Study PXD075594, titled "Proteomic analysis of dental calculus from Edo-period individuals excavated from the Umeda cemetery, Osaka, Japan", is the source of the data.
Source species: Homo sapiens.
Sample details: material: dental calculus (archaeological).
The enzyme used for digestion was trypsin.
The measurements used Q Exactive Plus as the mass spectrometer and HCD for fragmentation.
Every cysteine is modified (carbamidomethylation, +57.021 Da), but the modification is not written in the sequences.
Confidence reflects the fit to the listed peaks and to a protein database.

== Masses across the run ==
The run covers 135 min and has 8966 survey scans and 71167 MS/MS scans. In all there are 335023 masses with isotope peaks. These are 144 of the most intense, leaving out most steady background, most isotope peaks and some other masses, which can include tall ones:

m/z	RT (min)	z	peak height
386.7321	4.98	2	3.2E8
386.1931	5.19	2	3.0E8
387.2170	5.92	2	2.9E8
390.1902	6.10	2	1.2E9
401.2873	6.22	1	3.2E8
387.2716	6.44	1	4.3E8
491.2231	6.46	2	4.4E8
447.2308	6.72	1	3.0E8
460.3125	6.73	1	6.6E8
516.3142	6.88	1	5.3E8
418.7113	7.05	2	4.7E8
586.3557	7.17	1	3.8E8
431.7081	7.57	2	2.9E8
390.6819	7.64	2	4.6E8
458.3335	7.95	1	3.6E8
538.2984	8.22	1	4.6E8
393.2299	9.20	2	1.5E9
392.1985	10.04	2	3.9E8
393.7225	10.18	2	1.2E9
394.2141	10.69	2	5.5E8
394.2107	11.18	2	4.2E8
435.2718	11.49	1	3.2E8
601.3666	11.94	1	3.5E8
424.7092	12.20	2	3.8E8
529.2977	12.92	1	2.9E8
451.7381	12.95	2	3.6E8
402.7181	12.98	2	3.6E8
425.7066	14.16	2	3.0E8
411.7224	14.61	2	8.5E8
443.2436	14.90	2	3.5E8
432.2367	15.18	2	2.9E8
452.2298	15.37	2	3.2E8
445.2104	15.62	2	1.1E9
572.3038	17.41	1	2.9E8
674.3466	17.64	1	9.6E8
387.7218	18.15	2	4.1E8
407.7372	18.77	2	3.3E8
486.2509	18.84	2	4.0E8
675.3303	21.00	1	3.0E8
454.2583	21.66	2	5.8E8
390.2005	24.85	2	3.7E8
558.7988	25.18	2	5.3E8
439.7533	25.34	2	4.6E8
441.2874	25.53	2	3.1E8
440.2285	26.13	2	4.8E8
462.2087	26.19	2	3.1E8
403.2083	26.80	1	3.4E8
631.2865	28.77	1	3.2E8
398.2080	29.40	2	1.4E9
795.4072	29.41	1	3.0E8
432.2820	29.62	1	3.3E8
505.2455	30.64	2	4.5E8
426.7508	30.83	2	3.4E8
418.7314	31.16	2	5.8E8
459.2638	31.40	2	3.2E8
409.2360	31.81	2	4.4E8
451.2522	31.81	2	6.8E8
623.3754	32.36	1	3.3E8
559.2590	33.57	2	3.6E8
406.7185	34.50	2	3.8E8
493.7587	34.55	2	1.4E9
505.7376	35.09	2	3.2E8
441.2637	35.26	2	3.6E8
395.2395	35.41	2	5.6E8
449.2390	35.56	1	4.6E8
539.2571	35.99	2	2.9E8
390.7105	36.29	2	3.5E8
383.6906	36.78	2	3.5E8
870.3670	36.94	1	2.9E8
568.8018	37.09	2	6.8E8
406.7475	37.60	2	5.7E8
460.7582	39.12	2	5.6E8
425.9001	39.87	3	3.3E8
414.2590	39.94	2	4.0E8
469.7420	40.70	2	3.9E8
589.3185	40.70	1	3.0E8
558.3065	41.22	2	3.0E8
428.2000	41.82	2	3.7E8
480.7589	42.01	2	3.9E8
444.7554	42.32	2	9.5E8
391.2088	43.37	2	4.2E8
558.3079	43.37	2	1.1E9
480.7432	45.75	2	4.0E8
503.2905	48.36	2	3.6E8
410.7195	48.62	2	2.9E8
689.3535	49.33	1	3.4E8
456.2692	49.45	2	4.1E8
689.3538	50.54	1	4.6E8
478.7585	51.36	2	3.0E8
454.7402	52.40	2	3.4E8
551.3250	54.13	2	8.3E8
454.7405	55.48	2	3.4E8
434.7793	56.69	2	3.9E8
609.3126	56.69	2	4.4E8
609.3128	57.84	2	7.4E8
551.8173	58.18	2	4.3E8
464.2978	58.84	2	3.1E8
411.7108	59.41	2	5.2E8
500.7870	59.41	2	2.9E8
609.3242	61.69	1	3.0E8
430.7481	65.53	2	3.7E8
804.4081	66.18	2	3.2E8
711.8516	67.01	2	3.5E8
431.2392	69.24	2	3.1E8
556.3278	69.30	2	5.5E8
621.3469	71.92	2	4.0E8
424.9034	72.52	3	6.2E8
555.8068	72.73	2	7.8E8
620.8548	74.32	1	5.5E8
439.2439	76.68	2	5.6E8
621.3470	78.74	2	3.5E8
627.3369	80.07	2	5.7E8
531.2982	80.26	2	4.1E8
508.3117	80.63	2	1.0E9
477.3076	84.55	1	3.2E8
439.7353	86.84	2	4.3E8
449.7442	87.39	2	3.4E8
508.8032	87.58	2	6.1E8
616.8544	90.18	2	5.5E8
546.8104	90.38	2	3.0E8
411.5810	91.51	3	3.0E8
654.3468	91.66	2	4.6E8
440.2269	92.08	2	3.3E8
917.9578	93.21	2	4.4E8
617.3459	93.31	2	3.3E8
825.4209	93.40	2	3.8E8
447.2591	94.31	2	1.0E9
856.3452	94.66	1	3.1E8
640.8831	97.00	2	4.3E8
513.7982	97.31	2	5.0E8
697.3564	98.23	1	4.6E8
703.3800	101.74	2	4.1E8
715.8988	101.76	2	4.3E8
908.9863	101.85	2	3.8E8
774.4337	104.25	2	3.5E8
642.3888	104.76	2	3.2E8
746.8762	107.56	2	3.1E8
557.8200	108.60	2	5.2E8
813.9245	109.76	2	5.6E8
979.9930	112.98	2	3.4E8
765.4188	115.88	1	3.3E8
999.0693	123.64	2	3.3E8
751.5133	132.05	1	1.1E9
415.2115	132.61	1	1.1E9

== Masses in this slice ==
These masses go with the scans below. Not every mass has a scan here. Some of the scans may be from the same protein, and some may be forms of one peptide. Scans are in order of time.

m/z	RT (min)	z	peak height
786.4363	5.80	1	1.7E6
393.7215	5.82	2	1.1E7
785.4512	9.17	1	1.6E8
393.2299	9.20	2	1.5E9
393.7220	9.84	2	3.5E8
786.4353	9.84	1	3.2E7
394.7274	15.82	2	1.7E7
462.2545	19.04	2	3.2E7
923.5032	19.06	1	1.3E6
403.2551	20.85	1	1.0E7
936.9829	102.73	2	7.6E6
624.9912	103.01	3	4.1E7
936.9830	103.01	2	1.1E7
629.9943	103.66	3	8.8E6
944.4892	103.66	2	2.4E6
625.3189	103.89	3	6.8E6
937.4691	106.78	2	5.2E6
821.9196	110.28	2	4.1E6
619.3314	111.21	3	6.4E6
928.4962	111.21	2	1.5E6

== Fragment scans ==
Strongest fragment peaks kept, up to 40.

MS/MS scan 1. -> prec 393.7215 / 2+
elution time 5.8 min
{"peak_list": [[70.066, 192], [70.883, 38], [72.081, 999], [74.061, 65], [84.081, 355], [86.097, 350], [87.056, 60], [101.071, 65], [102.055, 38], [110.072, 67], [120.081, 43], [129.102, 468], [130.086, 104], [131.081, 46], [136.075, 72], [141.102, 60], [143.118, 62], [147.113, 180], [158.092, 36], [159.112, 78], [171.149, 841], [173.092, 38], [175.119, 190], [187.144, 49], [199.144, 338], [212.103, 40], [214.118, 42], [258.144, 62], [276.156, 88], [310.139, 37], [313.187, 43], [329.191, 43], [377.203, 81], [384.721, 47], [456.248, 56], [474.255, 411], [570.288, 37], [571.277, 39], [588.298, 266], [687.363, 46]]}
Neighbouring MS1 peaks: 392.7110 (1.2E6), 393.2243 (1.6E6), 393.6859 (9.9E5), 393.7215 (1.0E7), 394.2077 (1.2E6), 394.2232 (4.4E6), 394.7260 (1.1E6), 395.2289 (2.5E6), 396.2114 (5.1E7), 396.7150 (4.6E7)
Peak assignments: 147.11 -> y1 | 276.16 -> y2 | 377.20 -> y3 | 474.26 -> y4 | 588.30 -> y5 | 687.36 -> y6 | 199.14 -> b2 | 313.19 -> b3 | 129.10 -> y1-H2O | 130.09 -> y1-NH3 | 258.14 -> y2-H2O | 456.25 -> y4-H2O | 570.29 -> y5-H2O | 571.28 -> y5-NH3 | 171.15 -> a2 | 212.10 -> int(NP) | 214.12 -> int(VN) | 70.07 -> P immonium | 72.08 -> V immonium | 74.06 -> T immonium | 84.08 -> K-NH3 immonium | 87.06 -> N immonium
Leading candidate: VVNPTQ[Deamidated]K
Reliability: very high

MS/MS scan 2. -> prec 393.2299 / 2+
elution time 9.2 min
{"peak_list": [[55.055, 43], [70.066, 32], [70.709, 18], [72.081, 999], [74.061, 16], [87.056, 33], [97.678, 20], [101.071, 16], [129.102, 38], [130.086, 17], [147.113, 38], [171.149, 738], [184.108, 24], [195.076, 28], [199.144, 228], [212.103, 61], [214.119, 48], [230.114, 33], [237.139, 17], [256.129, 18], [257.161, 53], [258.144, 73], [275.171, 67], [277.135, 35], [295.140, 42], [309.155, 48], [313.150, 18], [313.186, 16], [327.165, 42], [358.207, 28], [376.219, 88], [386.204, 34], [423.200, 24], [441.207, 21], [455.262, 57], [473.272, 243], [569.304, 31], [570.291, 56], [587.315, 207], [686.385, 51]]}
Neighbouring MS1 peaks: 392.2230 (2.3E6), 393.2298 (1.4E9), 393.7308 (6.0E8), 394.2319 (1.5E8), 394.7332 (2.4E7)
Compared with scan 1, this peptide measures about 0.98 Da lighter. Shared peaks include scan 1's b2, b3 and y1. Shifted by that mass: scan 1's y2 to 275.17, y3 to 376.22, y4 to 473.27, y5 to 587.32, y6 to 686.39.
Peak assignments: 147.11 -> y1 | 275.17 -> y2 | 376.22 -> y3 | 473.27 -> y4 | 237.14 -> y4 2+ | 587.32 -> y5 | 686.39 -> y6 | 199.14 -> b2 | 313.19 -> b3 | 129.10 -> y1-H2O | 130.09 -> y1-NH3 | 257.16 -> y2-H2O | 258.14 -> y2-NH3 | 358.21 -> y3-H2O | 455.26 -> y4-H2O | 569.30 -> y5-H2O | 570.29 -> y5-NH3 | 171.15 -> a2 | 184.11 -> int(NP-CO) | 212.10 -> int(NP) | 214.12 -> int(VN) | 230.11 -> int(TQ) | 295.14 -> int(NPT-H2O) | 309.16 -> int(PTQ-H2O) | 313.15 -> int(NPT) | 327.17 -> int(PTQ) | 441.21 -> int(NPTQ) | 70.07 -> P immonium | 72.08 -> V immonium | 74.06 -> T immonium | 87.06 -> N immonium | 101.07 -> Q immonium
Leading candidate: VVNPTQK
Reliability: very high

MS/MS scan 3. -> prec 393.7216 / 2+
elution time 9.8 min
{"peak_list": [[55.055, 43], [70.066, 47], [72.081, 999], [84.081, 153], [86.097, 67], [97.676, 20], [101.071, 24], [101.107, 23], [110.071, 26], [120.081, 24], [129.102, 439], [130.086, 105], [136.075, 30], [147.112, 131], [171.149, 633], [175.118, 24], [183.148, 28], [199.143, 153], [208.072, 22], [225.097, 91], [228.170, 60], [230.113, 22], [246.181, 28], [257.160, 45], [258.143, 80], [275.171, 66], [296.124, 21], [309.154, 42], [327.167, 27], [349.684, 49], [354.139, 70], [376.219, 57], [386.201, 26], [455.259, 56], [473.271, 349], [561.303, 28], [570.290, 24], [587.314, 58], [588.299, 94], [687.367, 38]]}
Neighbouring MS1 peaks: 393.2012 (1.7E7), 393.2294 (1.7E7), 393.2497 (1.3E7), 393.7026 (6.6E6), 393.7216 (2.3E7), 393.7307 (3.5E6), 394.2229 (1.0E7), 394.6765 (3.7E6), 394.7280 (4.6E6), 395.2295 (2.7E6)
Same precursor as scan 1, but 4 min later. A modification may sit on another residue here, which would move the fragments between the two sites. Recurring here: scan 1's b2, y1, y5 and y6.
Peak assignments: 147.11 -> y1 | 275.17 -> y2 | 376.22 -> y3 | 473.27 -> y4 | 588.30 -> y5 | 687.37 -> y6 | 199.14 -> b2 | 129.10 -> y1-H2O | 130.09 -> y1-NH3 | 257.16 -> y2-H2O | 258.14 -> y2-NH3 | 455.26 -> y4-H2O | 570.29 -> y5-H2O | 171.15 -> a2 | 230.11 -> int(TQ) | 309.15 -> int(PTQ-H2O) | 327.17 -> int(PTQ) | 70.07 -> P immonium | 72.08 -> V immonium | 84.08 -> K-NH3 immonium | 101.07 -> Q immonium | 101.11 -> K immonium
Leading candidate: VVN[Deamidated]PTQK
Reliability: very high

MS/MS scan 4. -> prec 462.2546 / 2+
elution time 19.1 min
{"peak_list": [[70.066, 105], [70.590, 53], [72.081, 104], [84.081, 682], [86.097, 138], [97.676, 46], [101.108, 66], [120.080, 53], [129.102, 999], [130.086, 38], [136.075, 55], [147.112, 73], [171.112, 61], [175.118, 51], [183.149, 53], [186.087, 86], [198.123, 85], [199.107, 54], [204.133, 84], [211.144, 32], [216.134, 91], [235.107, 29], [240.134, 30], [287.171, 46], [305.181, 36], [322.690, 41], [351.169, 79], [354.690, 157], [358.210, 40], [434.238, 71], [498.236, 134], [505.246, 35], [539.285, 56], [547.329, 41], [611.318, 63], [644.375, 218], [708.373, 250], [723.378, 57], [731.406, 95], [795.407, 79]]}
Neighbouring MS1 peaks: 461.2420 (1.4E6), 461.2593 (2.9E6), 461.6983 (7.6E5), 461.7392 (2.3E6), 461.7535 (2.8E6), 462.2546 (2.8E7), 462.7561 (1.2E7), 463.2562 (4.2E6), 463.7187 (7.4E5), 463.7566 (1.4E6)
Peak assignments: 147.11 -> y1 | 204.13 -> y2 | 351.17 -> y3 | 498.24 -> y4 | 611.32 -> y5 | 708.37 -> y6 | 354.69 -> y6 2+ | 795.41 -> y7 | 216.13 -> b2 | 287.17 -> b5 2+ | 129.10 -> y1-H2O | 130.09 -> y1-NH3 | 434.24 -> y4-CH4SO | 644.38 -> y6-CH4SO | 322.69 -> y6-CH4SO 2+ | 731.41 -> y7-CH4SO | 198.12 -> b2-H2O | 199.11 -> b2-NH3 | 101.11 -> a1 | 358.21 -> int(PLF) | 505.25 -> int(PLFM[Oxidation]) | 70.07 -> P immonium | 84.08 -> K-NH3 immonium | 86.10 -> L/I immonium | 120.08 -> F immonium
Leading candidate: KSPLFM[Oxidation]GK
Reliability: very high

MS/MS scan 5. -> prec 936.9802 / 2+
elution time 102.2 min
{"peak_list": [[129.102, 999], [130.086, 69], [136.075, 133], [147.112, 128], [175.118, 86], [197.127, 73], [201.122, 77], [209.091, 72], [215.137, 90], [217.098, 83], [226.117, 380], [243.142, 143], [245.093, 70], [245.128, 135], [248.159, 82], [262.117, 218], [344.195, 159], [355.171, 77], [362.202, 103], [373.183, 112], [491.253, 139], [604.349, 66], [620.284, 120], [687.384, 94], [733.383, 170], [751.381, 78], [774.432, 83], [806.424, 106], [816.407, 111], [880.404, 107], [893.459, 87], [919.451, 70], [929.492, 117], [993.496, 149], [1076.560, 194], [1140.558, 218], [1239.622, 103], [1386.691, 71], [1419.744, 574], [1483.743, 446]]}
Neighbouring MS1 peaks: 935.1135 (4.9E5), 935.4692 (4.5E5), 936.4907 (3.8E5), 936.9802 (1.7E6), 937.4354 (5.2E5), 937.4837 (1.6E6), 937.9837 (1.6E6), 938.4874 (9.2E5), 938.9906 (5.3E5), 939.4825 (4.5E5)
Peak assignments: 147.11 -> y1 | 248.16 -> y2 | 362.20 -> y3 | 620.28 -> y5 | 880.40 -> y7 | 993.50 -> y8 | 1140.56 -> y9 | 1239.62 -> y10 | 1386.69 -> y11 | 1483.74 -> y12 | 806.42 -> y13 2+ | 262.12 -> b2 | 129.10 -> y1-H2O | 130.09 -> y1-NH3 | 344.20 -> y3-H2O | 816.41 -> y7-CH4SO | 929.49 -> y8-CH4SO | 1076.56 -> y9-CH4SO | 1419.74 -> y12-CH4SO | 245.09 -> b2-NH3 | 373.18 -> b3-NH3 | 243.14 -> int(NK) | 245.13 -> int(PF) | 604.35 -> int(PFVFL) | 751.38 -> int(PFVFLM[Oxidation])
Leading candidate: FNKPFVFLM[Oxidation]IEQ[Deamidated]NTK
Reliability: high

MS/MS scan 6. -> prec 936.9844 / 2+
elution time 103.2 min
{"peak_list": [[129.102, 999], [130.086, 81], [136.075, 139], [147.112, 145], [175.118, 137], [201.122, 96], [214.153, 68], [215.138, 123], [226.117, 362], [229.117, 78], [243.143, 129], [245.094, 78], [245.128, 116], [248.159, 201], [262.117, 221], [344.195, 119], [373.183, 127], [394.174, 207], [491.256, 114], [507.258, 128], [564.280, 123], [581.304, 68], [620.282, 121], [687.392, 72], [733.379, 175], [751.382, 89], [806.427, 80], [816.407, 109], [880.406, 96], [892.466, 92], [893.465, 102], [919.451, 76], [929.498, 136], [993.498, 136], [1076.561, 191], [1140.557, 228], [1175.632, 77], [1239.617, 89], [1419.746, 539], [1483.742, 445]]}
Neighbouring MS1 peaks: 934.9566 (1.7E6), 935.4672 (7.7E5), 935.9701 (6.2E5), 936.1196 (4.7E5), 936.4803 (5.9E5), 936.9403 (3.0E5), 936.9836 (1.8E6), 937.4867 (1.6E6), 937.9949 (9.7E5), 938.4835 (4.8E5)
Same precursor as scan 5. The peaks in common include scan 5's y2, y5, y7, y8, y9, y10, y12 and y13 2+.
Peak assignments: 147.11 -> y1 | 248.16 -> y2 | 491.26 -> y4 | 620.28 -> y5 | 733.38 -> y6 | 880.41 -> y7 | 993.50 -> y8 | 1140.56 -> y9 | 1239.62 -> y10 | 1483.74 -> y12 | 806.43 -> y13 2+ | 262.12 -> b2 | 129.10 -> y1-H2O | 130.09 -> y1-NH3 | 344.20 -> y3-H2O | 816.41 -> y7-CH4SO | 1076.56 -> y9-CH4SO | 1175.63 -> y10-CH4SO | 1419.75 -> y12-CH4SO | 245.09 -> b2-NH3 | 373.18 -> b3-NH3 | 507.26 -> int(VFLM[Oxidation]) | 751.38 -> int(PFVFLM[Oxidation])
Leading candidate: FNKPFVFLM[Oxidation]IEQ[Deamidated]NTK
Reliability: low
Next best: FNKPFVFLM[Oxidation]IEQN[Deamidated]TK (low)
The site of the modification is ambiguous.

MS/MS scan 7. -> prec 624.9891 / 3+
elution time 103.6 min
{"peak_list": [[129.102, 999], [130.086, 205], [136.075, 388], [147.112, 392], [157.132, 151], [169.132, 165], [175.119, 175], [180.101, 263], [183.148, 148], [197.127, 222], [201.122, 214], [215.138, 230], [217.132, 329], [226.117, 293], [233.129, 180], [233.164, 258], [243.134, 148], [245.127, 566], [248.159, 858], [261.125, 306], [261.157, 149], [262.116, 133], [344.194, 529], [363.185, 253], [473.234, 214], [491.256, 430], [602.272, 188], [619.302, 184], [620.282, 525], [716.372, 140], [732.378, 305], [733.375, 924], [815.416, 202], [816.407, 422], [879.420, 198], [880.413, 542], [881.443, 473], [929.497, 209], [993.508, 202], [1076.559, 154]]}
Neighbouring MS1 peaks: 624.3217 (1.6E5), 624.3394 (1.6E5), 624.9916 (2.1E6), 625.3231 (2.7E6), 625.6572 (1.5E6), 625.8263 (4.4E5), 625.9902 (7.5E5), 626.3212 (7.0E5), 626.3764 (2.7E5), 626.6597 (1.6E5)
Same neutral mass as scan 5, in a different charge state. A modification may sit on another residue here, which would move the fragments between the two sites. The peaks in common include that scan's b2, y1, y2, y5, y7 and y8.
Peak assignments: 147.11 -> y1 | 248.16 -> y2 | 363.19 -> y3 | 620.28 -> y5 | 733.38 -> y6 | 880.41 -> y7 | 993.51 -> y8 | 262.12 -> b2 | 129.10 -> y1-H2O | 130.09 -> y1-NH3 | 473.23 -> y4-H2O | 602.27 -> y5-H2O | 816.41 -> y7-CH4SO | 1076.56 -> y9-CH4SO | 716.37 -> b6-NH3 | 619.30 -> precursor-NH3 3+ | 344.19 -> int(PFV)
Leading candidate: FNKPFVFLM[Oxidation]IEQN[Deamidated]TK
Reliability: high
Next best: FN[Deamidated]KPFVFLM[Oxidation]IEQNTK (very low)
The site of the modification is ambiguous.

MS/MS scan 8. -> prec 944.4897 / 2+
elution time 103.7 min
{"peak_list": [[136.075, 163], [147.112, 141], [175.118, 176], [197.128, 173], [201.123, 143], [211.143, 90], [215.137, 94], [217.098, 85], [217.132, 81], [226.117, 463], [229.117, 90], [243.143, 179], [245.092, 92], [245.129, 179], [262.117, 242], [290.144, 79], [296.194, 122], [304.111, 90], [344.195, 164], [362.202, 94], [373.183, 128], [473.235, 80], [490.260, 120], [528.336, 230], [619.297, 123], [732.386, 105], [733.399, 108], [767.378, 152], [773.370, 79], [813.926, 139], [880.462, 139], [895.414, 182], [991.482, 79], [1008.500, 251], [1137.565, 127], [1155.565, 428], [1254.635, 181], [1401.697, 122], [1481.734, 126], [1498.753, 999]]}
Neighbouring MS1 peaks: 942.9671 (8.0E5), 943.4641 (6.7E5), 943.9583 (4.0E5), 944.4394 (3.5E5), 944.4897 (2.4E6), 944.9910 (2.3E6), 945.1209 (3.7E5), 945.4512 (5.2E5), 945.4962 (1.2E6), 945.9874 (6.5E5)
Compared with scan 5, this peptide measures about 15.02 Da heavier. Recurring here: scan 5's b2, y1 and y3. Shifted by that mass: that scan's y7 to 895.41, y8 to 1008.50, y9 to 1155.57, y10 to 1254.64, y11 to 1401.70.
Peak assignments: 147.11 -> y1 | 362.20 -> y3 | 490.26 -> y4 | 619.30 -> y5 | 732.39 -> y6 | 895.41 -> y7 | 1008.50 -> y8 | 1155.57 -> y9 | 1254.64 -> y10 | 1401.70 -> y11 | 1498.75 -> y12 | 813.93 -> y13 2+ | 262.12 -> b2 | 733.40 -> b6 | 880.46 -> b7 | 344.20 -> y3-H2O | 473.24 -> y4-NH3 | 991.48 -> y8-NH3 | 1137.57 -> y9-H2O | 1481.73 -> y12-NH3 | 245.09 -> b2-NH3 | 373.18 -> b3-NH3 | 217.13 -> int(PF-CO) | 243.14 -> int(NK) | 245.13 -> int(PF) | 767.38 -> int(PFVFLM[Dioxidation])
Leading candidate: FNKPFVFLM[Dioxidation]IEQNTK
Reliability: high

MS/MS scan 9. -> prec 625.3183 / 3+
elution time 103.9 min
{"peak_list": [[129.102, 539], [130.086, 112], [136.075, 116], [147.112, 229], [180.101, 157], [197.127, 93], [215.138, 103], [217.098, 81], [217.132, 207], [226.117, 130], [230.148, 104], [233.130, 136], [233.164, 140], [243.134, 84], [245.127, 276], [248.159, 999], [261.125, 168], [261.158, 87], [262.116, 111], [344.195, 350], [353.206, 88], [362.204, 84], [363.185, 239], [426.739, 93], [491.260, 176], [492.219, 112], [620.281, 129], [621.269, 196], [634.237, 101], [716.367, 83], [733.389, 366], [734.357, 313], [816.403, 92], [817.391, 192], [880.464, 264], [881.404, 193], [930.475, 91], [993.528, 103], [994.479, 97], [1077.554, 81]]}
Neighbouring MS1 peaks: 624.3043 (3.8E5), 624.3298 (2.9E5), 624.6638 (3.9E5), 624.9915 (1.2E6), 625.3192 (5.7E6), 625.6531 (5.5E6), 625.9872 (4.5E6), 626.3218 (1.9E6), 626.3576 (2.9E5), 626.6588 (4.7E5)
Against scan 5, this peptide measures about 0.99 Da heavier. Shared peaks include that scan's b2, y1 and y2. Moved by the same mass: that scan's y3 to 363.19, y5 to 621.27, y7 to 881.40, y8 to 994.48.
Peak assignments: 147.11 -> y1 | 248.16 -> y2 | 363.19 -> y3 | 492.22 -> y4 | 621.27 -> y5 | 734.36 -> y6 | 881.40 -> y7 | 994.48 -> y8 | 262.12 -> b2 | 733.39 -> b6 | 880.46 -> b7 | 129.10 -> y1-H2O | 130.09 -> y1-NH3 | 230.15 -> y2-H2O | 817.39 -> y7-CH4SO | 930.48 -> y8-CH4SO | 716.37 -> b6-NH3 | 215.14 -> int(IE-CO) | 217.13 -> int(PF-CO) | 233.13 -> int(LM[Oxidation]-CO) | 233.16 -> int(FL-CO) | 243.13 -> int(IE) | 245.13 -> int(PF) | 261.13 -> int(LM[Oxidation]) | 261.16 -> int(FL) | 344.20 -> int(PFV) | 491.26 -> int(PFVF)
Leading candidate: FNKPFVFLM[Oxidation]IEQ[Deamidated]N[Deamidated]TK
Reliability: very high

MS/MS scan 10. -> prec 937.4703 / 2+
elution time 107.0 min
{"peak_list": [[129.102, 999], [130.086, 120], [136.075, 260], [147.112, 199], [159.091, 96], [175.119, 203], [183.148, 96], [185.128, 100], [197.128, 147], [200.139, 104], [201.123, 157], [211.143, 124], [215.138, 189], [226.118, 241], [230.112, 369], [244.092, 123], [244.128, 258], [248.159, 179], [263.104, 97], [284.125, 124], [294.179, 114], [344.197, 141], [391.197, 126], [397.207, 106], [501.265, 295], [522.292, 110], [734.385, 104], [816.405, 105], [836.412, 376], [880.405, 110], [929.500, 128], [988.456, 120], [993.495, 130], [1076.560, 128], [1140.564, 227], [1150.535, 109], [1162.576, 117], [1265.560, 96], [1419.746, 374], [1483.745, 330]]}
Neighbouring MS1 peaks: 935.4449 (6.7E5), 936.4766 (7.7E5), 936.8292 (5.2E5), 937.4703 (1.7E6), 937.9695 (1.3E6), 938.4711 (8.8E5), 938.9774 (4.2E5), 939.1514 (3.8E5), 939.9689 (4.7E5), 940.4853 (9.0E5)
Relative to scan 5, the neutral mass is about 0.98 Da heavier. The peaks in common include that scan's y1, y2, y7, y8, y9 and y12. Moved by the same mass: that scan's b2 to 263.10.
Peak assignments: 147.11 -> y1 | 248.16 -> y2 | 880.41 -> y7 | 993.50 -> y8 | 1140.56 -> y9 | 1483.75 -> y12 | 263.10 -> b2 | 391.20 -> b3 | 734.39 -> b6 | 129.10 -> y1-H2O | 130.09 -> y1-NH3 | 816.41 -> y7-CH4SO | 1076.56 -> y9-CH4SO | 1419.75 -> y12-CH4SO | 344.20 -> int(PFV)
Leading candidate: FN[Deamidated]KPFVFLM[Oxidation]IEQN[Deamidated]TK
Reliability: low
Next best: FN[Deamidated]KPFVFLM[Oxidation]IEQ[Deamidated]NTK (low)
The site of the modification is ambiguous.

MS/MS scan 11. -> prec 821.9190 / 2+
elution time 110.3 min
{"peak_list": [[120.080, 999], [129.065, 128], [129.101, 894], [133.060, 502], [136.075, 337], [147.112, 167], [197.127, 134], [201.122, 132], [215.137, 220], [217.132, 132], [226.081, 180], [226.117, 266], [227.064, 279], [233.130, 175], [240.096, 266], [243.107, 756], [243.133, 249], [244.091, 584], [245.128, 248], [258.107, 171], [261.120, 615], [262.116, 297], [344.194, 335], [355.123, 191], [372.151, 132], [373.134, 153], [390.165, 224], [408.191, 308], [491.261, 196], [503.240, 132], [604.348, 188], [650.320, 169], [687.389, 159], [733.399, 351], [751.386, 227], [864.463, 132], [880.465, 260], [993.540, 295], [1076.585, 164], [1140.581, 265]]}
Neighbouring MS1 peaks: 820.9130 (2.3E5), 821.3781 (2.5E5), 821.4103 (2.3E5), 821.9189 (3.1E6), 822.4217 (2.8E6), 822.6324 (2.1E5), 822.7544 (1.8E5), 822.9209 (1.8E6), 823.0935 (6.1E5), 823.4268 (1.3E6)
Relative to scan 7, the neutral mass is about 230.12 Da lighter. Shared peaks include that scan's b2. Shifted by that mass: that scan's y3 to 133.06 (y1 here), y6 to 503.24 (y4 here).
Peak assignments: 133.06 -> y1 | 261.12 -> y2 | 503.24 -> y4 | 262.12 -> b2 | 733.40 -> b6 | 880.47 -> b7 | 993.54 -> b8 | 1140.58 -> b9 | 243.11 -> y2-H2O | 244.09 -> y2-NH3 | 372.15 -> y3-H2O | 373.13 -> y3-NH3 | 1076.59 -> b9-CH4SO | 215.14 -> int(IE-CO) | 217.13 -> int(PF-CO) | 240.10 -> int(EQ-H2O) | 243.13 -> int(IE) | 245.13 -> int(PF) | 258.11 -> int(EQ) | 344.19 -> int(PFV) | 390.17 -> int(M[Oxidation]IE) | 408.19 -> int(FLM[Oxidation]) | 491.26 -> int(PFVF) | 604.35 -> int(PFVFL) | 120.08 -> F immonium
Leading candidate: FNKPFVFLM[Oxidation]IEQN
Reliability: very high

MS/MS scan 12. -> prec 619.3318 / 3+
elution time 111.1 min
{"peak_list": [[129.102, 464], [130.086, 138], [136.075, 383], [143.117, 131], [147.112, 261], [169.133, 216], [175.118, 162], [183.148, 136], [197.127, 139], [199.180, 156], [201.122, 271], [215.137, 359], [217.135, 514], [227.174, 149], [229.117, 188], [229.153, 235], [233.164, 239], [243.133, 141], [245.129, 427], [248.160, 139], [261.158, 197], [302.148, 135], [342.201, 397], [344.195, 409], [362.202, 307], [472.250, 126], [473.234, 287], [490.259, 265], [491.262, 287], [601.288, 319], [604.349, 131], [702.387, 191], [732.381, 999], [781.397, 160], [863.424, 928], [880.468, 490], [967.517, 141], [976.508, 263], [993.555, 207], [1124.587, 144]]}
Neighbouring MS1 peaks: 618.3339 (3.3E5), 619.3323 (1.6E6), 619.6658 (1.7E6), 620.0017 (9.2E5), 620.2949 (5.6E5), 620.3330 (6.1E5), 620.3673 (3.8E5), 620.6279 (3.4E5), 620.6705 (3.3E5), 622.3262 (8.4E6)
Relative to scan 8, the neutral mass is about 31.99 Da lighter. The peaks in common include scan 8's b7, y1, y3, y4 and y6. Shifted by that mass: that scan's y7 to 863.42, y8 to 976.51.
Peak assignments: 147.11 -> y1 | 248.16 -> y2 | 362.20 -> y3 | 490.26 -> y4 | 732.38 -> y6 | 863.42 -> y7 | 976.51 -> y8 | 880.47 -> b7 | 993.56 -> b8 | 1124.59 -> b9 | 129.10 -> y1-H2O | 130.09 -> y1-NH3 | 344.20 -> y3-H2O | 472.25 -> y4-H2O | 473.23 -> y4-NH3 | 601.29 -> y5-H2O | 215.14 -> int(IE-CO) | 217.14 -> int(PF-CO) | 233.16 -> int(FL-CO) | 243.13 -> int(IE) | 245.13 -> int(PF) | 261.16 -> int(FL) | 491.26 -> int(PFVF) | 604.35 -> int(PFVFL)
Leading candidate: FNKPFVFLMIEQNTK
Reliability: very high

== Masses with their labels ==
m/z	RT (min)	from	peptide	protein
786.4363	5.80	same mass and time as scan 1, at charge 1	VVNPTQ[Deamidated]K	SERPINA1 (or a close relative)
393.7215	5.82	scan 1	VVNPTQ[Deamidated]K	SERPINA1 (or a close relative)
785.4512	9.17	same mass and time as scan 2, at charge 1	VVNPTQK	SERPINA1 (or a close relative)
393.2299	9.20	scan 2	VVNPTQK	SERPINA1 (or a close relative)
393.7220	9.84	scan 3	VVN[Deamidated]PTQK	SERPINA1 (or a close relative)
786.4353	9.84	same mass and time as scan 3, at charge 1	VVN[Deamidated]PTQK	SERPINA1 (or a close relative)
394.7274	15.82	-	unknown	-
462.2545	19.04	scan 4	KSPLFM[Oxidation]GK	SERPINA1
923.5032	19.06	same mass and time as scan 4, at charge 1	KSPLFM[Oxidation]GK	SERPINA1
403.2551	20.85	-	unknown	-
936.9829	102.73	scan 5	FNKPFVFLM[Oxidation]IEQ[Deamidated]NTK	SERPINA1
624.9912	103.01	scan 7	FNKPFVFLM[Oxidation]IEQN[Deamidated]TK (site uncertain)	SERPINA1
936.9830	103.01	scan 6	FNKPFVFLM[Oxidation]IEQ[Deamidated]NTK (site uncertain)	SERPINA1
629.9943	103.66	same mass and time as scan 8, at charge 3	FNKPFVFLM[Dioxidation]IEQNTK	SERPINA1
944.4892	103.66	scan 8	FNKPFVFLM[Dioxidation]IEQNTK	SERPINA1
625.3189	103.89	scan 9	FNKPFVFLM[Oxidation]IEQ[Deamidated]N[Deamidated]TK	SERPINA1
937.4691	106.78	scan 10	FN[Deamidated]KPFVFLM[Oxidation]IEQN[Deamidated]TK (site uncertain)	SERPINA1
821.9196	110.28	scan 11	FNKPFVFLM[Oxidation]IEQN	SERPINA1
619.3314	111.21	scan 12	FNKPFVFLMIEQNTK	SERPINA1
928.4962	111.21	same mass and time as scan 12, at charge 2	FNKPFVFLMIEQNTK	SERPINA1

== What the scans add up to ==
- Scans 1, 2, 3, 4, 5, 6, 7, 8, 9, 10, 11 and 12: 4 peptides of Alpha-1-antitrypsin (SERPINA1, P01009). These scans cover residues 390-418 of its 418 residues. 1 of the peptides could also come from a close relative.